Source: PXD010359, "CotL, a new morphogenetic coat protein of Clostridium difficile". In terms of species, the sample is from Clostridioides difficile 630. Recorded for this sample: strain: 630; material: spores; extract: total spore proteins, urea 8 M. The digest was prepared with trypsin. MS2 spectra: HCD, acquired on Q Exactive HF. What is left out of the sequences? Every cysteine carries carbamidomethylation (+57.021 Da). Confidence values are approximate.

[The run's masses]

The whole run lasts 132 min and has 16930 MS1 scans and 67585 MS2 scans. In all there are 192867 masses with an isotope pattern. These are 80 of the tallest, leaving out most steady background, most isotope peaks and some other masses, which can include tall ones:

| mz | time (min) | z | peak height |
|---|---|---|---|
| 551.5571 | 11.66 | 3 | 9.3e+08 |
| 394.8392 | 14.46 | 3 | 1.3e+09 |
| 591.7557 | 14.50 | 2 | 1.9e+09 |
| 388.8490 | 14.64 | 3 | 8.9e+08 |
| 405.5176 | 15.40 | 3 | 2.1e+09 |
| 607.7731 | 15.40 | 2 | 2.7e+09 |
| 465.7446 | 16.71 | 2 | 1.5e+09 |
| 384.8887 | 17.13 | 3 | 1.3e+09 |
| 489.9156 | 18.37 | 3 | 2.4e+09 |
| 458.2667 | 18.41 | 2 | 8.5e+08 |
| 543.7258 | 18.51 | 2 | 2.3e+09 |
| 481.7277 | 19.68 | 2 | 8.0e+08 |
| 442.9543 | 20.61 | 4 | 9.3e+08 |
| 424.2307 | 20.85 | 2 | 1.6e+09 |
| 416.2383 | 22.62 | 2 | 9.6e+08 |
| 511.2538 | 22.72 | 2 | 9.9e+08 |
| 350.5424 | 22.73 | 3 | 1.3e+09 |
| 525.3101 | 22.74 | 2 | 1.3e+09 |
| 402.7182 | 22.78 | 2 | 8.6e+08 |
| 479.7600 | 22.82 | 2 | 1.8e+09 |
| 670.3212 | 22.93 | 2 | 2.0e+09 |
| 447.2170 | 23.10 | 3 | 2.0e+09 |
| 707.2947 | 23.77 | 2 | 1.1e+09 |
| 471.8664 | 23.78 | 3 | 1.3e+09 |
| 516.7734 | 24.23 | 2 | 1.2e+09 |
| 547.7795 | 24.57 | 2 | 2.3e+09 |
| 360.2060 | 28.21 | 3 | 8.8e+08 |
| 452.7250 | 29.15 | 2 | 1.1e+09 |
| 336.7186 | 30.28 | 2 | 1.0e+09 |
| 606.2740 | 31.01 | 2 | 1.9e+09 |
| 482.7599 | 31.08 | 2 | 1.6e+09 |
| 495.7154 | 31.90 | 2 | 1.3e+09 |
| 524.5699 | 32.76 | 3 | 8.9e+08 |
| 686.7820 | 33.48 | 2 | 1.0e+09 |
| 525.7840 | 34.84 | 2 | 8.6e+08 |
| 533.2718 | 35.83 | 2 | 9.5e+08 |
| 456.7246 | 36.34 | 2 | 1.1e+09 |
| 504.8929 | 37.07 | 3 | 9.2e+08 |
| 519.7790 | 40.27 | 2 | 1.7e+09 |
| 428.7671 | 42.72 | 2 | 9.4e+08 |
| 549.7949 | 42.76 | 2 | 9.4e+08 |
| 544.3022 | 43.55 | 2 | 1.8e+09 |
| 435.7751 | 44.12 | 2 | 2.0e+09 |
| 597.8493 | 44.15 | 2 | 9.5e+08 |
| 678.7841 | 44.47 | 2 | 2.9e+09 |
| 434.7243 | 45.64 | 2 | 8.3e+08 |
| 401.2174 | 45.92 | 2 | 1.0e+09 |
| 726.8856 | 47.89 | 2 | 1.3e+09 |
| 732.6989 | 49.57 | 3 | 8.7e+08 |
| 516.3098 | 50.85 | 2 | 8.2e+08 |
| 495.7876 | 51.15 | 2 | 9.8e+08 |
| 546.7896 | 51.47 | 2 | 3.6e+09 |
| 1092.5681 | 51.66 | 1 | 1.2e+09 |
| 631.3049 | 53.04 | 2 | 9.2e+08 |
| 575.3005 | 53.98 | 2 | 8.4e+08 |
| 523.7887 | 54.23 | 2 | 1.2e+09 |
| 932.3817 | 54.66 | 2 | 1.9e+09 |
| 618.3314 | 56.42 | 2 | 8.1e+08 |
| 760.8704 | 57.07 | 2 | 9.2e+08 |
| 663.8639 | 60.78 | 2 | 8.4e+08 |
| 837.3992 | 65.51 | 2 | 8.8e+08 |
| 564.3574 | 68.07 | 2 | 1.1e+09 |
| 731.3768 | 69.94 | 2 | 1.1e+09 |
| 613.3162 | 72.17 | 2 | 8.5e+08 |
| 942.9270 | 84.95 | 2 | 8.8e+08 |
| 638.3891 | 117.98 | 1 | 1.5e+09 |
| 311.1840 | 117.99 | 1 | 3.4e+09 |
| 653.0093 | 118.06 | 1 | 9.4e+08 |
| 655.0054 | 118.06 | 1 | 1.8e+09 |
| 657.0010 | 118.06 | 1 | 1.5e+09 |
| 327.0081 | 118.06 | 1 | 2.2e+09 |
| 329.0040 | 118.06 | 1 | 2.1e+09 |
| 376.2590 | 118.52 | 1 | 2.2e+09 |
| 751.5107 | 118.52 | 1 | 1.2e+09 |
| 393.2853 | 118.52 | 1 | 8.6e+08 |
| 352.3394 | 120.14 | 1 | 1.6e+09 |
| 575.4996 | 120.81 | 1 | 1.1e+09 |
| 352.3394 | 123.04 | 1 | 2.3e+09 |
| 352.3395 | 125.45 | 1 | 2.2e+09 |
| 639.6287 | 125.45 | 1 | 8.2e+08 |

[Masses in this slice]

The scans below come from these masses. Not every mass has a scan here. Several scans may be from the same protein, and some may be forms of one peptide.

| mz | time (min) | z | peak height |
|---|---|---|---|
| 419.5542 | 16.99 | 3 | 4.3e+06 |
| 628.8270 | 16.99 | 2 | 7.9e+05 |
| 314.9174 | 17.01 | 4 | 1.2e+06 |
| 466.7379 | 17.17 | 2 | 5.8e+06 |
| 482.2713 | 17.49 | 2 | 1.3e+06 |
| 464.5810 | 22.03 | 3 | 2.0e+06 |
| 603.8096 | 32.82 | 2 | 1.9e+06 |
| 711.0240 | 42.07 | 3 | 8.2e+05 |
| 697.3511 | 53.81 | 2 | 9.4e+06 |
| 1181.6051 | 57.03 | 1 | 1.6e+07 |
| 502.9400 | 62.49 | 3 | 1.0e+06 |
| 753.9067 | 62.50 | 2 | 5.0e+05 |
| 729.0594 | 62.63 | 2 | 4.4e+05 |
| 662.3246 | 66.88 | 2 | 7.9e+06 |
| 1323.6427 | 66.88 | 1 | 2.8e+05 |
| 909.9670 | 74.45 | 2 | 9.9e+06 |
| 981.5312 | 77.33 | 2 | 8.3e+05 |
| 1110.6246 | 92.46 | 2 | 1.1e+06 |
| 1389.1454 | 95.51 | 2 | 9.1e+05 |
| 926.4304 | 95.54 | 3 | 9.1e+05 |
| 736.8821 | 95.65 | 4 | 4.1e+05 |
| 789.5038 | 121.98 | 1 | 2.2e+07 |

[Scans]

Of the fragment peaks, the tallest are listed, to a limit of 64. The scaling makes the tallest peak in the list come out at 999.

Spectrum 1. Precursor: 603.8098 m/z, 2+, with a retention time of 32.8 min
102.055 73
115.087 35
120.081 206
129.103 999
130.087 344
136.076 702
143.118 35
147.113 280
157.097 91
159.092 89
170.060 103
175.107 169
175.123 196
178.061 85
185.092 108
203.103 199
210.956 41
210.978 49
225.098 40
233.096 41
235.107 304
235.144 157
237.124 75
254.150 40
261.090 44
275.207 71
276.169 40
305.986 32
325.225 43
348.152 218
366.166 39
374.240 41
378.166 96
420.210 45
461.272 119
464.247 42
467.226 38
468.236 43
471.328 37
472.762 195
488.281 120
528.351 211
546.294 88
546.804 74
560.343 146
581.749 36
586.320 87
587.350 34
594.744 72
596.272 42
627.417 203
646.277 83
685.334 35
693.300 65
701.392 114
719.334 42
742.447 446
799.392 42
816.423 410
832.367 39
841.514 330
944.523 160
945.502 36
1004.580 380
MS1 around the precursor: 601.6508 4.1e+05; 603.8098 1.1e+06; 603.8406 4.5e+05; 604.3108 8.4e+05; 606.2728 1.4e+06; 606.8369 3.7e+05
Peptide matches:
- DFKDNVNNLK (confidence 99%)
From: UDP-N-acetylmuramoylalanine--D-glutamate ligase (murD, Q182Y7)
Peak annotations: {"y1": 147.11, "y3": 374.24, "y4": 488.28, "y5": 587.35, "y6": 701.39, "y7": 816.42, "y8": 944.52, "y8++": 472.76, "y9++": 546.29, "b6": 719.33, "y1-H2O": 129.10, "y1-NH3": 130.09, "y7-NH3": 799.39, "y8-NH3++": 464.25, "a2": 235.11, "imm(F)": 120.08}
Probable co-eluting peptide: TTYVDVGPVKK [z=2] - b2 203.10, y2 275.21, b3 366.17, y4 471.33, y5 528.35, y6 627.42, y7 742.45, y8 841.51, y9 1004.58

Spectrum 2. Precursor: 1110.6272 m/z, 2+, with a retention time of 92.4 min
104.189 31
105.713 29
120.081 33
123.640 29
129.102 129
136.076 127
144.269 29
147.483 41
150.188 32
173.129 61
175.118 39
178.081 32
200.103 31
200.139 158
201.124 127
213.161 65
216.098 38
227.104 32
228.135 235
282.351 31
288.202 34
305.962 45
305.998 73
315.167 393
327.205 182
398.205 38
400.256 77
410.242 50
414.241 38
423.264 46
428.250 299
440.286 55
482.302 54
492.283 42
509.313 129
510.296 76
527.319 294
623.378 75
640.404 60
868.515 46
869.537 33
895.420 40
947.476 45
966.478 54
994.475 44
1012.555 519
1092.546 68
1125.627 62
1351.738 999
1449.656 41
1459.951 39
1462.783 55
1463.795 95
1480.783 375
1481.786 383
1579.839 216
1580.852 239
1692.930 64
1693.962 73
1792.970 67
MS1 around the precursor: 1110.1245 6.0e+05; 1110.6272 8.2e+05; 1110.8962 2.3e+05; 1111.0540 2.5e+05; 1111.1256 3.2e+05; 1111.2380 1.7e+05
Peptide matches: no peptide assigned

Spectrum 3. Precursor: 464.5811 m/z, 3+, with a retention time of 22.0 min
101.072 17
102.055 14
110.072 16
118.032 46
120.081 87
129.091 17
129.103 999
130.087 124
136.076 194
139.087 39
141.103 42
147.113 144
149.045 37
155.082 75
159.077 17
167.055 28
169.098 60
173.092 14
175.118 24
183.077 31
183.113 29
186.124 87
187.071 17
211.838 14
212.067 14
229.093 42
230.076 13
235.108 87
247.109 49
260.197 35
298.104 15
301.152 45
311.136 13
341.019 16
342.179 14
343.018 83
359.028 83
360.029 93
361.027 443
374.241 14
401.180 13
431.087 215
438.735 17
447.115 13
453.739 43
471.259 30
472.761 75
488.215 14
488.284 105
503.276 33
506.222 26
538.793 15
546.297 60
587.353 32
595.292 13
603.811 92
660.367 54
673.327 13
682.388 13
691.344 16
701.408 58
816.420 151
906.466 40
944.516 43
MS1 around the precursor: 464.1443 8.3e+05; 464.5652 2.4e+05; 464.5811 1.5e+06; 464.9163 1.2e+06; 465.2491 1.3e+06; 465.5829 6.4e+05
Relative to scan 1, this peptide measures about 185.12 Da heavier. Recurring here: scan 1's y1, y3, y4, y5, y7, y8, y8++ and y9++.
Peptide matches:
- GKDFKDNVNNLK (confidence 99%)
From: UDP-N-acetylmuramoylalanine--D-glutamate ligase (murD, Q182Y7)
Peak annotations: {"y1": 147.11, "y2": 260.20, "y3": 374.24, "y4": 488.28, "y5": 587.35, "y7": 816.42, "y8": 944.52, "y8++": 472.76, "y9++": 546.30, "y10++": 603.81, "b2": 186.12, "b3": 301.15, "b6": 691.34, "y1-H2O": 129.10, "y1-NH3": 130.09, "y4-NH3": 471.26, "y10-NH3++": 595.29, "b2-NH3": 169.10, "b6-H2O": 673.33, "int NNL": 342.18, "int DFKD": 506.22, "imm(F)": 120.08}

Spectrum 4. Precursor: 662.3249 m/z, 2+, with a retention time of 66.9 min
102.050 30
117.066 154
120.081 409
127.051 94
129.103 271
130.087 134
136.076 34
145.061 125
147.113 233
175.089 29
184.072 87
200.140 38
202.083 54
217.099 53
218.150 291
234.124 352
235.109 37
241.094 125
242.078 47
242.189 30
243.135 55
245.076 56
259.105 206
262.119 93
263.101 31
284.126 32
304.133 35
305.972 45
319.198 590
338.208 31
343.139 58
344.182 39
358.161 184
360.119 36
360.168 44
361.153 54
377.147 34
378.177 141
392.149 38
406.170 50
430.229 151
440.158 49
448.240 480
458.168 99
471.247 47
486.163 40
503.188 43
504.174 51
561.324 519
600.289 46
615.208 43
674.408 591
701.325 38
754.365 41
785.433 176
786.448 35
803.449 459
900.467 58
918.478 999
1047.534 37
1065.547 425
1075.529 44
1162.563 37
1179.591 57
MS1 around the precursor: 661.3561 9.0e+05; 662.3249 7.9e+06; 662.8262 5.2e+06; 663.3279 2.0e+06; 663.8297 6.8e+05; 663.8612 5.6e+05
Peptide matches:
- GSNFDELLETAK (confidence 99%)
From: UDP-N-acetylmuramoylalanine--D-glutamate ligase (murD, Q182Y7)
Peak annotations: {"y1": 147.11, "y2": 218.15, "y3": 319.20, "y4": 448.24, "y5": 561.32, "y6": 674.41, "y7": 803.45, "y8": 918.48, "y9": 1065.55, "y10": 1179.59, "b2": 145.06, "b3": 259.11, "b4": 406.17, "y1-H2O": 129.10, "y1-NH3": 130.09, "y2-H2O": 200.14, "y4-H2O": 430.23, "y8-H2O": 900.47, "y9-H2O": 1047.53, "y10-NH3": 1162.56, "b2-H2O": 127.05, "b3-H2O": 241.09, "b3-NH3": 242.08, "b5-H2O": 503.19, "b5-NH3": 504.17, "a2": 117.07, "a4": 378.18, "int SN-H2O": 184.07, "int SN": 202.08, "int NF-CO": 234.12, "int FD-CO": 235.11, "int EL": 243.14, "int DE": 245.08, "int NF": 262.12, "int FD": 263.10, "int LET": 344.18, "int DEL": 358.16, "int NFD": 377.15, "int DELL": 471.25, "imm(F)": 120.08}

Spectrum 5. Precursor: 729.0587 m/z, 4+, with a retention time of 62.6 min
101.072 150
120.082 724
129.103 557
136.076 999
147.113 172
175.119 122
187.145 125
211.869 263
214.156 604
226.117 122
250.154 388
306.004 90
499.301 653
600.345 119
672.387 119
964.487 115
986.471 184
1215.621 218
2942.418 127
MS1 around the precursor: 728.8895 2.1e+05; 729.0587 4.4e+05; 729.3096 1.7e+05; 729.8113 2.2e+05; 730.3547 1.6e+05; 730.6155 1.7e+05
Peptide matches: none found

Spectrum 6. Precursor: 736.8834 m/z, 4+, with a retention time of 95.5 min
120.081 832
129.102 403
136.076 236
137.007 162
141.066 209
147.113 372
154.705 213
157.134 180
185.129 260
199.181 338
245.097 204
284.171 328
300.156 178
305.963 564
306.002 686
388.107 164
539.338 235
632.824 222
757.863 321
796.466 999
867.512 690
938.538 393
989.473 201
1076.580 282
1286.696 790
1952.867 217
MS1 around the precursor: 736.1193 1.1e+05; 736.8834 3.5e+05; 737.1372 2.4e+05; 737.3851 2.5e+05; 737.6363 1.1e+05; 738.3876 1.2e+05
Peptide matches: no peptide assigned

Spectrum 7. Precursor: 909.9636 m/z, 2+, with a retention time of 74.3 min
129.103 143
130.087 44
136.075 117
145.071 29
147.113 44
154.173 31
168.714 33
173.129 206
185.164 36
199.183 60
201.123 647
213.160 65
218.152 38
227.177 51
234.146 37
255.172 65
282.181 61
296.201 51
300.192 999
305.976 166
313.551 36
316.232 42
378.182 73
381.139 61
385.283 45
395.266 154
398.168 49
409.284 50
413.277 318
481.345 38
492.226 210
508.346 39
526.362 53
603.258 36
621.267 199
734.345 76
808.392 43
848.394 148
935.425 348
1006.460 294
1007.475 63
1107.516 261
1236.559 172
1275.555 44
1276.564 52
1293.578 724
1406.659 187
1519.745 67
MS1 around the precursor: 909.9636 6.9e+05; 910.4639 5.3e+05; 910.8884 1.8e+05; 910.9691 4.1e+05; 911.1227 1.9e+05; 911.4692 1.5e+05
Peptide matches:
- SLVLLGETASNIENCAK (confidence 99%)
From: UDP-N-acetylmuramoylalanine--D-glutamate ligase (murD, Q182Y7)
Peak annotations: {"y1": 147.11, "y2": 218.15, "y3": 378.18, "y4": 492.23, "y5": 621.27, "y6": 734.35, "y7": 848.39, "y8": 935.43, "y9": 1006.46, "y10": 1107.52, "y11": 1236.56, "y12": 1293.58, "y13": 1406.66, "y14": 1519.75, "b2": 201.12, "b3": 300.19, "b4": 413.28, "b5": 526.36, "y1-H2O": 129.10, "y1-NH3": 130.09, "y5-H2O": 603.26, "y12-H2O": 1275.56, "y12-NH3": 1276.56, "b3-H2O": 282.18, "b4-H2O": 395.27, "b5-H2O": 508.35, "a2": 173.13, "a4": 385.28, "int LV-CO": 185.16, "int LL-CO": 199.18, "int LV": 213.16, "int LL": 227.18}

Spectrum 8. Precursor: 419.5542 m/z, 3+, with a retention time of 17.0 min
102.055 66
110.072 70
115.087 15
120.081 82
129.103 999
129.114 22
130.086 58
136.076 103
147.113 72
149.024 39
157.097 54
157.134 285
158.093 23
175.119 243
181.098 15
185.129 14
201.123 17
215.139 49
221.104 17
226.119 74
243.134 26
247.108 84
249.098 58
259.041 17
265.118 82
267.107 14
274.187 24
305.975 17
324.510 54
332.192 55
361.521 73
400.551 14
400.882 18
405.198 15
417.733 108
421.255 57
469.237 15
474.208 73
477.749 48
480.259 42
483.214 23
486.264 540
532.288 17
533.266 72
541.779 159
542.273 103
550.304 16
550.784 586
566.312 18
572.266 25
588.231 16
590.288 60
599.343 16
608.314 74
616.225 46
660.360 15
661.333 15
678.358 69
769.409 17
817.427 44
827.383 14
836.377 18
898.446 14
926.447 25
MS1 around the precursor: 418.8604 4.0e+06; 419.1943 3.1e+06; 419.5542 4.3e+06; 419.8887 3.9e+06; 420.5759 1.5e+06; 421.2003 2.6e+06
Peptide matches:
- GVEHRQEFVR (confidence 99%)
From: UDP-N-acetylmuramoylalanine--D-glutamate ligase (murD, Q182Y7)
Peak annotations: {"y1": 175.12, "y2": 274.19, "y3": 421.26, "y4": 550.30, "y5": 678.36, "y6++": 417.73, "y7++": 486.26, "y7+++": 324.51, "y8++": 550.78, "y9+++": 400.55, "b2": 157.10, "b9++": 541.78, "y1-NH3": 158.09, "y4-H2O": 532.29, "y4-NH3": 533.27, "y5-NH3": 661.33, "y6-NH3": 817.43, "y7-NH3++": 477.75, "y8-NH3++": 542.27, "a2": 129.10, "int EH-H2O": 249.10, "int EH": 267.11, "imm(E)": 102.06, "imm(H)": 110.07, "imm(F)": 120.08, "imm(R)": 129.11, "y9+++ isotope": 400.88}

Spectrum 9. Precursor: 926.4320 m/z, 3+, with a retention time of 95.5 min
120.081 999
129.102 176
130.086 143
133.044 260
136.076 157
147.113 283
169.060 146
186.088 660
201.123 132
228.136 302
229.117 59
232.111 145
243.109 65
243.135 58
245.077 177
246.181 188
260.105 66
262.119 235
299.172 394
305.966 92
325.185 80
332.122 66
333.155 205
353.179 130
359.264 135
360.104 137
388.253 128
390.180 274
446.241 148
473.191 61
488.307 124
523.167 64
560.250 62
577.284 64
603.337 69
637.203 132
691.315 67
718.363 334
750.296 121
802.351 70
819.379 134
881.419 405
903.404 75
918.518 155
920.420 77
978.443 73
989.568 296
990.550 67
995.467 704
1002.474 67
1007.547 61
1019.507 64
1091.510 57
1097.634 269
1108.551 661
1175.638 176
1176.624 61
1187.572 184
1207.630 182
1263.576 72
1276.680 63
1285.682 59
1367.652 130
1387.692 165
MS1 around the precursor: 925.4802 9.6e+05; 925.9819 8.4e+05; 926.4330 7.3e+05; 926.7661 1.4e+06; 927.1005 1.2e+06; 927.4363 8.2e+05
Peptide matches:
- ANIFMNQTVEDFCVLNYDDEIVK (confidence 99%)
From: UDP-N-acetylmuramoylalanine--D-glutamate ligase (murD, Q182Y7)
Peak annotations: {"y1": 147.11, "y2": 246.18, "y3": 359.26, "y4": 488.31, "y5": 603.34, "y6": 718.36, "y7": 881.42, "y8": 995.47, "y9": 1108.55, "y10": 1207.63, "y11": 1367.65, "b2": 186.09, "b3": 299.17, "b4": 446.24, "b5": 577.28, "b6": 691.32, "b7": 819.38, "b8": 920.42, "b9": 1019.51, "b11": 1263.58, "y1-H2O": 129.10, "y1-NH3": 130.09, "y8-NH3": 978.44, "y9-NH3": 1091.51, "b2-NH3": 169.06, "b5-NH3": 560.25, "b7-NH3": 802.35, "b8-NH3": 903.40, "b9-NH3": 1002.47, "int TV": 201.12, "int NI": 228.14, "int VE": 229.12, "int CV-CO": 232.11, "int NQ": 243.11, "int EI": 243.14, "int ED": 245.08, "int CV": 260.11, "int DDE": 360.10, "int DDEI": 473.19, "int YDDE": 523.17, "imm(F)": 120.08, "imm(C(cam))": 133.04, "imm(Y)": 136.08}

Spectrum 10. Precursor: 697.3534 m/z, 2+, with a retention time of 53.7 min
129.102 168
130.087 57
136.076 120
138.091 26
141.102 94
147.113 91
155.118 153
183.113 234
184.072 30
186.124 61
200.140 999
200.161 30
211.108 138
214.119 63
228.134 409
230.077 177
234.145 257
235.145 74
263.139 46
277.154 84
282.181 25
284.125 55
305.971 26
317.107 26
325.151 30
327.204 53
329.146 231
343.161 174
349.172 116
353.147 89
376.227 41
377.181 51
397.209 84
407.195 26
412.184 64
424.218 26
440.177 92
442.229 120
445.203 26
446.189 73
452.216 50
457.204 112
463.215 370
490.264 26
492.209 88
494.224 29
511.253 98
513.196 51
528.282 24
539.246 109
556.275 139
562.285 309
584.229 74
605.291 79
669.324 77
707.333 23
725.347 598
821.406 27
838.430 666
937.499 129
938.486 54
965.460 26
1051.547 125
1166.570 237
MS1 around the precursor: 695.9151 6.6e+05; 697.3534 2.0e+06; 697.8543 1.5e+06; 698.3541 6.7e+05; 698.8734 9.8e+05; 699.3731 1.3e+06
Peptide matches:
- NLDNVIYVNDSK (confidence 99%)
From: UDP-N-acetylmuramoylalanine--D-glutamate ligase (murD, Q182Y7)
Peak annotations: {"y1": 147.11, "y2": 234.15, "y3": 349.17, "y4": 463.22, "y5": 562.29, "y6": 725.35, "y7": 838.43, "y8": 937.50, "y9": 1051.55, "y10": 1166.57, "b2": 228.13, "b3": 343.16, "b4": 457.20, "b5": 556.28, "y1-H2O": 129.10, "y1-NH3": 130.09, "y4-H2O": 445.20, "y4-NH3": 446.19, "y6-H2O": 707.33, "y7-NH3": 821.41, "b2-NH3": 211.11, "b3-H2O": 325.15, "b4-NH3": 440.18, "b5-NH3": 539.25, "a2": 200.14, "a5": 528.28, "int NV-CO": 186.12, "int NV": 214.12, "int DN": 230.08, "int YV-CO": 235.15, "int YV": 263.14, "int IY": 277.15, "int NDS": 317.11, "int NVI": 327.20, "int DNV": 329.15, "int VIY": 376.23, "int YVN": 377.18, "int LDNV": 442.23, "int NVIY": 490.26, "int YVND": 492.21, "imm(Y)": 136.08}

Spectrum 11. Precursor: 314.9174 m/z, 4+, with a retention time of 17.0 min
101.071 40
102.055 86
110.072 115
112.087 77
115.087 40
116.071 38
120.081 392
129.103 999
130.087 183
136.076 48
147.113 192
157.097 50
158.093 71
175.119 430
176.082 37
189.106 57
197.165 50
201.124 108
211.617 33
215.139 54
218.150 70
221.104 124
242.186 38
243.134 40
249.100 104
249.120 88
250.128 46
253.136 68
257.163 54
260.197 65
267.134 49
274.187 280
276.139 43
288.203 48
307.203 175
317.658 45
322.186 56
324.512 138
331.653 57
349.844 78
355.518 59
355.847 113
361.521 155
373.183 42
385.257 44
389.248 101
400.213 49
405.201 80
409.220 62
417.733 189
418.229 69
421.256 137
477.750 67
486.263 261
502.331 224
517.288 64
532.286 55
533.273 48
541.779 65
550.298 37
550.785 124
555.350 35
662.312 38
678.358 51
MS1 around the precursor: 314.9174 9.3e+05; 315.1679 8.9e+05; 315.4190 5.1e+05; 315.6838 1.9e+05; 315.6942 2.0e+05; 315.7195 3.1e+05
The same neutral mass as scan 8, in a different charge state and at about the same time. Shared peaks include that scan's y2, y3, y4, y5, y6++, y7++, y7+++ and y8++.
Peptide matches:
- GVEHRQEFVR (confidence 99%)
From: UDP-N-acetylmuramoylalanine--D-glutamate ligase (murD, Q182Y7)
Peak annotations: {"y1": 175.12, "y2": 274.19, "y3": 421.26, "y4": 550.30, "y5": 678.36, "y6++": 417.73, "y7++": 486.26, "y7+++": 324.51, "y8++": 550.79, "b2": 157.10, "b9++": 541.78, "b9+++": 361.52, "y1-NH3": 158.09, "y2-NH3": 257.16, "y4-H2O": 532.29, "y4-NH3": 533.27, "y6-NH3++": 409.22, "y7-NH3++": 477.75, "a2": 129.10, "imm(Q)": 101.07, "imm(E)": 102.06, "imm(H)": 110.07, "imm(R-NH3)": 112.09, "imm(F)": 120.08}

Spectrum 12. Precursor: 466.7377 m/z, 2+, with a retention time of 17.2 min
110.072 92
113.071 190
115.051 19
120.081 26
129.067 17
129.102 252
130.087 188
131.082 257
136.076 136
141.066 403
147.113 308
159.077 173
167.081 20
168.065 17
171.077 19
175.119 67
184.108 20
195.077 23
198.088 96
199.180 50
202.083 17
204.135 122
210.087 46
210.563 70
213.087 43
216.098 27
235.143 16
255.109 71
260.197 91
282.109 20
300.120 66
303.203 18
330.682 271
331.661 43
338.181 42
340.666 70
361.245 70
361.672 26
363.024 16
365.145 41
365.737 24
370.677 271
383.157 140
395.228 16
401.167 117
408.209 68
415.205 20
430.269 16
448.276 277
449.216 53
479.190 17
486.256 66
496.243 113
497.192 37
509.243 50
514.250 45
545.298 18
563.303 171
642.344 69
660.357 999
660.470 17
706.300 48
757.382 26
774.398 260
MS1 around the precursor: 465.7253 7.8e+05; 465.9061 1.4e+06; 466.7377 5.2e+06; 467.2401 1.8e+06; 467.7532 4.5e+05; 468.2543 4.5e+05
Peptide matches:
- GTNPDSTIK (confidence 99%)
From: UDP-N-acetylmuramoylalanine--D-glutamate ligase (murD, Q182Y7)
Peak annotations: {"y1": 147.11, "y2": 260.20, "y3": 361.25, "y4": 448.28, "y5": 563.30, "y6": 660.36, "y6++": 330.68, "y7": 774.40, "b2": 159.08, "y1-H2O": 129.10, "y1-NH3": 130.09, "y4-H2O": 430.27, "y5-H2O": 545.30, "y6-H2O": 642.34, "b2-H2O": 141.07, "b3-H2O": 255.11, "a2": 131.08, "int TN-H2O": 198.09, "int PD": 213.09, "int TN": 216.10, "int PDS-H2O": 282.11, "int PDS": 300.12, "int PDST": 401.17, "int PDSTI": 514.25}

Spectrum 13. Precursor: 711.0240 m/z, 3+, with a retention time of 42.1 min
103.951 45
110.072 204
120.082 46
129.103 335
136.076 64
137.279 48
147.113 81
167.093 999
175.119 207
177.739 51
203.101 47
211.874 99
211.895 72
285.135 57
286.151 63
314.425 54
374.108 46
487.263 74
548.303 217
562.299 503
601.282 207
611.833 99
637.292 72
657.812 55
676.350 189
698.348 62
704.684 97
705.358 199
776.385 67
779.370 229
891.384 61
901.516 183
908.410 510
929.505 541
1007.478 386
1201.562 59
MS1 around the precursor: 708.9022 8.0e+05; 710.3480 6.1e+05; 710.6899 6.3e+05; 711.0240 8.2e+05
Peptide matches: not identified

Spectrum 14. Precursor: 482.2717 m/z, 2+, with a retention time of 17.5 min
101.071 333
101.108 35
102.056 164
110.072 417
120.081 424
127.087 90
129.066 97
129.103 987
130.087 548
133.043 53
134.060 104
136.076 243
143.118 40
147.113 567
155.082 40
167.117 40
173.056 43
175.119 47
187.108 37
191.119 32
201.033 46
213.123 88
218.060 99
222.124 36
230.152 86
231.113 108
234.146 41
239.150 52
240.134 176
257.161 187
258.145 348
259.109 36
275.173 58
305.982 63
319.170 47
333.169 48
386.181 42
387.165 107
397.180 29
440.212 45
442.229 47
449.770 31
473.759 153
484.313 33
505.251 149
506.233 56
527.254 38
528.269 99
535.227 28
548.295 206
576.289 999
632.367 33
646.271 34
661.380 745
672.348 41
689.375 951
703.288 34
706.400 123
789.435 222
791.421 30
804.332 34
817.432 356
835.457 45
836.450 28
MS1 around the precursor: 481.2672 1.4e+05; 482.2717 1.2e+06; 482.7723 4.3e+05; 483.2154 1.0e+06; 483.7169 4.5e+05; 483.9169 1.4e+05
Peptide matches: no reliable match

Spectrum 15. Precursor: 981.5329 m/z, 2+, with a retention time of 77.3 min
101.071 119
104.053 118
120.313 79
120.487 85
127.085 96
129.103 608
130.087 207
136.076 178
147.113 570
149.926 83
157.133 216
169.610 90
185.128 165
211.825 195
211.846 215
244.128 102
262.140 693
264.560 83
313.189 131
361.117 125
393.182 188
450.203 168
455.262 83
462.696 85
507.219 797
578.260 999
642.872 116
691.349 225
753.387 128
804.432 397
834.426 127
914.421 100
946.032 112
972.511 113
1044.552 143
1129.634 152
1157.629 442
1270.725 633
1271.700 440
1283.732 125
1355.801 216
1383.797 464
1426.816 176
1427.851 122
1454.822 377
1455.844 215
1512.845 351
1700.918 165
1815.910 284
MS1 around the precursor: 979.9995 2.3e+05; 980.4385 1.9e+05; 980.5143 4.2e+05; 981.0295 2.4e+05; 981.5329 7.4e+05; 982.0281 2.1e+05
Peptide matches:
- AIQSYDRPIILIAGGMDK with an M+1 precursor (confidence 99%)
From: UDP-N-acetylmuramoylalanine--D-glutamate ligase (murD, Q182Y7)
Peak annotations: {"y1": 147.11, "y2": 262.14, "y3": 393.18, "y4": 450.20, "y5": 507.22, "y6": 578.26, "y7": 691.35, "y8": 804.43, "y12": 1283.73, "b2": 185.13, "b3": 313.19, "b7": 834.43, "b9": 1044.55, "b10": 1157.63, "b11": 1270.73, "b12": 1383.80, "b13": 1454.82, "y1-H2O": 129.10, "y1-NH3": 130.09, "y2-H2O": 244.13, "b8-NH3": 914.42, "a2": 157.13, "a10": 1129.63, "a12": 1355.80, "precursor-NH3++": 972.51, "int GGMD": 361.12, "imm(Q)": 101.07, "imm(M)": 104.05, "imm(Y)": 136.08}

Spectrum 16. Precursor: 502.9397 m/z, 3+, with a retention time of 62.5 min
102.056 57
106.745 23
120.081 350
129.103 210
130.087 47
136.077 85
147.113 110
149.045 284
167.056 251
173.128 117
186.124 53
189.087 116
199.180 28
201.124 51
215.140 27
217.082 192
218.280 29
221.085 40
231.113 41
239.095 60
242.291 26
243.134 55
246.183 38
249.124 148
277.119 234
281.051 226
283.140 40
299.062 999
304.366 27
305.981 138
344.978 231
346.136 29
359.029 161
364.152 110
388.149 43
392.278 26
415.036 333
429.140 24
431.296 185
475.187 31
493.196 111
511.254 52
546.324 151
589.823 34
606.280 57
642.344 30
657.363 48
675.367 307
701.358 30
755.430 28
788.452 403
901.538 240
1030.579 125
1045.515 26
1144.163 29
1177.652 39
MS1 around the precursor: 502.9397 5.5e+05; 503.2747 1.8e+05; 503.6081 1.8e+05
Peptide matches:
- ISEFEILEDGKVK (confidence 99%)
From: Phage protein (CD630_09420, Q184B7)
Peak annotations: {"y1": 147.11, "y2": 246.18, "y4": 431.30, "y5": 546.32, "y6": 675.37, "y7": 788.45, "y8": 901.54, "y9": 1030.58, "y10": 1177.65, "b2": 201.12, "b5": 606.28, "y1-H2O": 129.10, "y1-NH3": 130.09, "y6-H2O": 657.36, "b6-H2O": 701.36, "a2": 173.13, "int SEF": 364.15, "int SEFE": 493.20, "imm(E)": 102.06, "imm(F)": 120.08}

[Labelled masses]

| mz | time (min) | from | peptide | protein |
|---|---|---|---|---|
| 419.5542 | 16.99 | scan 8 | GVEHRQEFVR | murD |
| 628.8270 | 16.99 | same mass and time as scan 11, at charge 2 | GVEHRQEFVR | murD |
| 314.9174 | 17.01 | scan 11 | GVEHRQEFVR | murD |
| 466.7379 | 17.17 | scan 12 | GTNPDSTIK | murD |
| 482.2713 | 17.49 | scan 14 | unknown | - |
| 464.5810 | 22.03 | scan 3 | GKDFKDNVNNLK | murD |
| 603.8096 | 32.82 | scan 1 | DFKDNVNNLK | murD |
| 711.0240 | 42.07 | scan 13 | unknown | - |
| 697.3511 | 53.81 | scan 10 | NLDNVIYVNDSK | murD |
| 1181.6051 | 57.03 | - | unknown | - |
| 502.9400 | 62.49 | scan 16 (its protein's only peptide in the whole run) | ISEFEILEDGKVK | Phage protein (Q184B7) (rests on one peptide) |
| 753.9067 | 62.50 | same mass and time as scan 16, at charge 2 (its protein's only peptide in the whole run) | ISEFEILEDGKVK | Phage protein (Q184B7) (rests on one peptide) |
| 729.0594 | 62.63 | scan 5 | unknown | - |
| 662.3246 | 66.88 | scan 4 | GSNFDELLETAK | murD |
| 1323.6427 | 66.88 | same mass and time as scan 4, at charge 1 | GSNFDELLETAK | murD |
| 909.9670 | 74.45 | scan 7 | SLVLLGETASNIENCAK | murD |
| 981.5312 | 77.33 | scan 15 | AIQSYDRPIILIAGGMDK with an M+1 precursor | murD |
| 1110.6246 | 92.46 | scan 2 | unknown | - |
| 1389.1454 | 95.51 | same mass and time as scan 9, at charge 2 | ANIFMNQTVEDFCVLNYDDEIVK | murD |
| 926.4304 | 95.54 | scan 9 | ANIFMNQTVEDFCVLNYDDEIVK | murD |
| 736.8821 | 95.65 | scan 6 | unknown | - |
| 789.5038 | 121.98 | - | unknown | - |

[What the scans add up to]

- Scans 1, 3, 4, 7, 8, 9, 10, 11, 12 and 15: 9 peptides of UDP-N-acetylmuramoylalanine--D-glutamate ligase (murD, Q182Y7). These scans cover residues 205-227, 310-370, 375-391 and 440-451 of its 451 residues.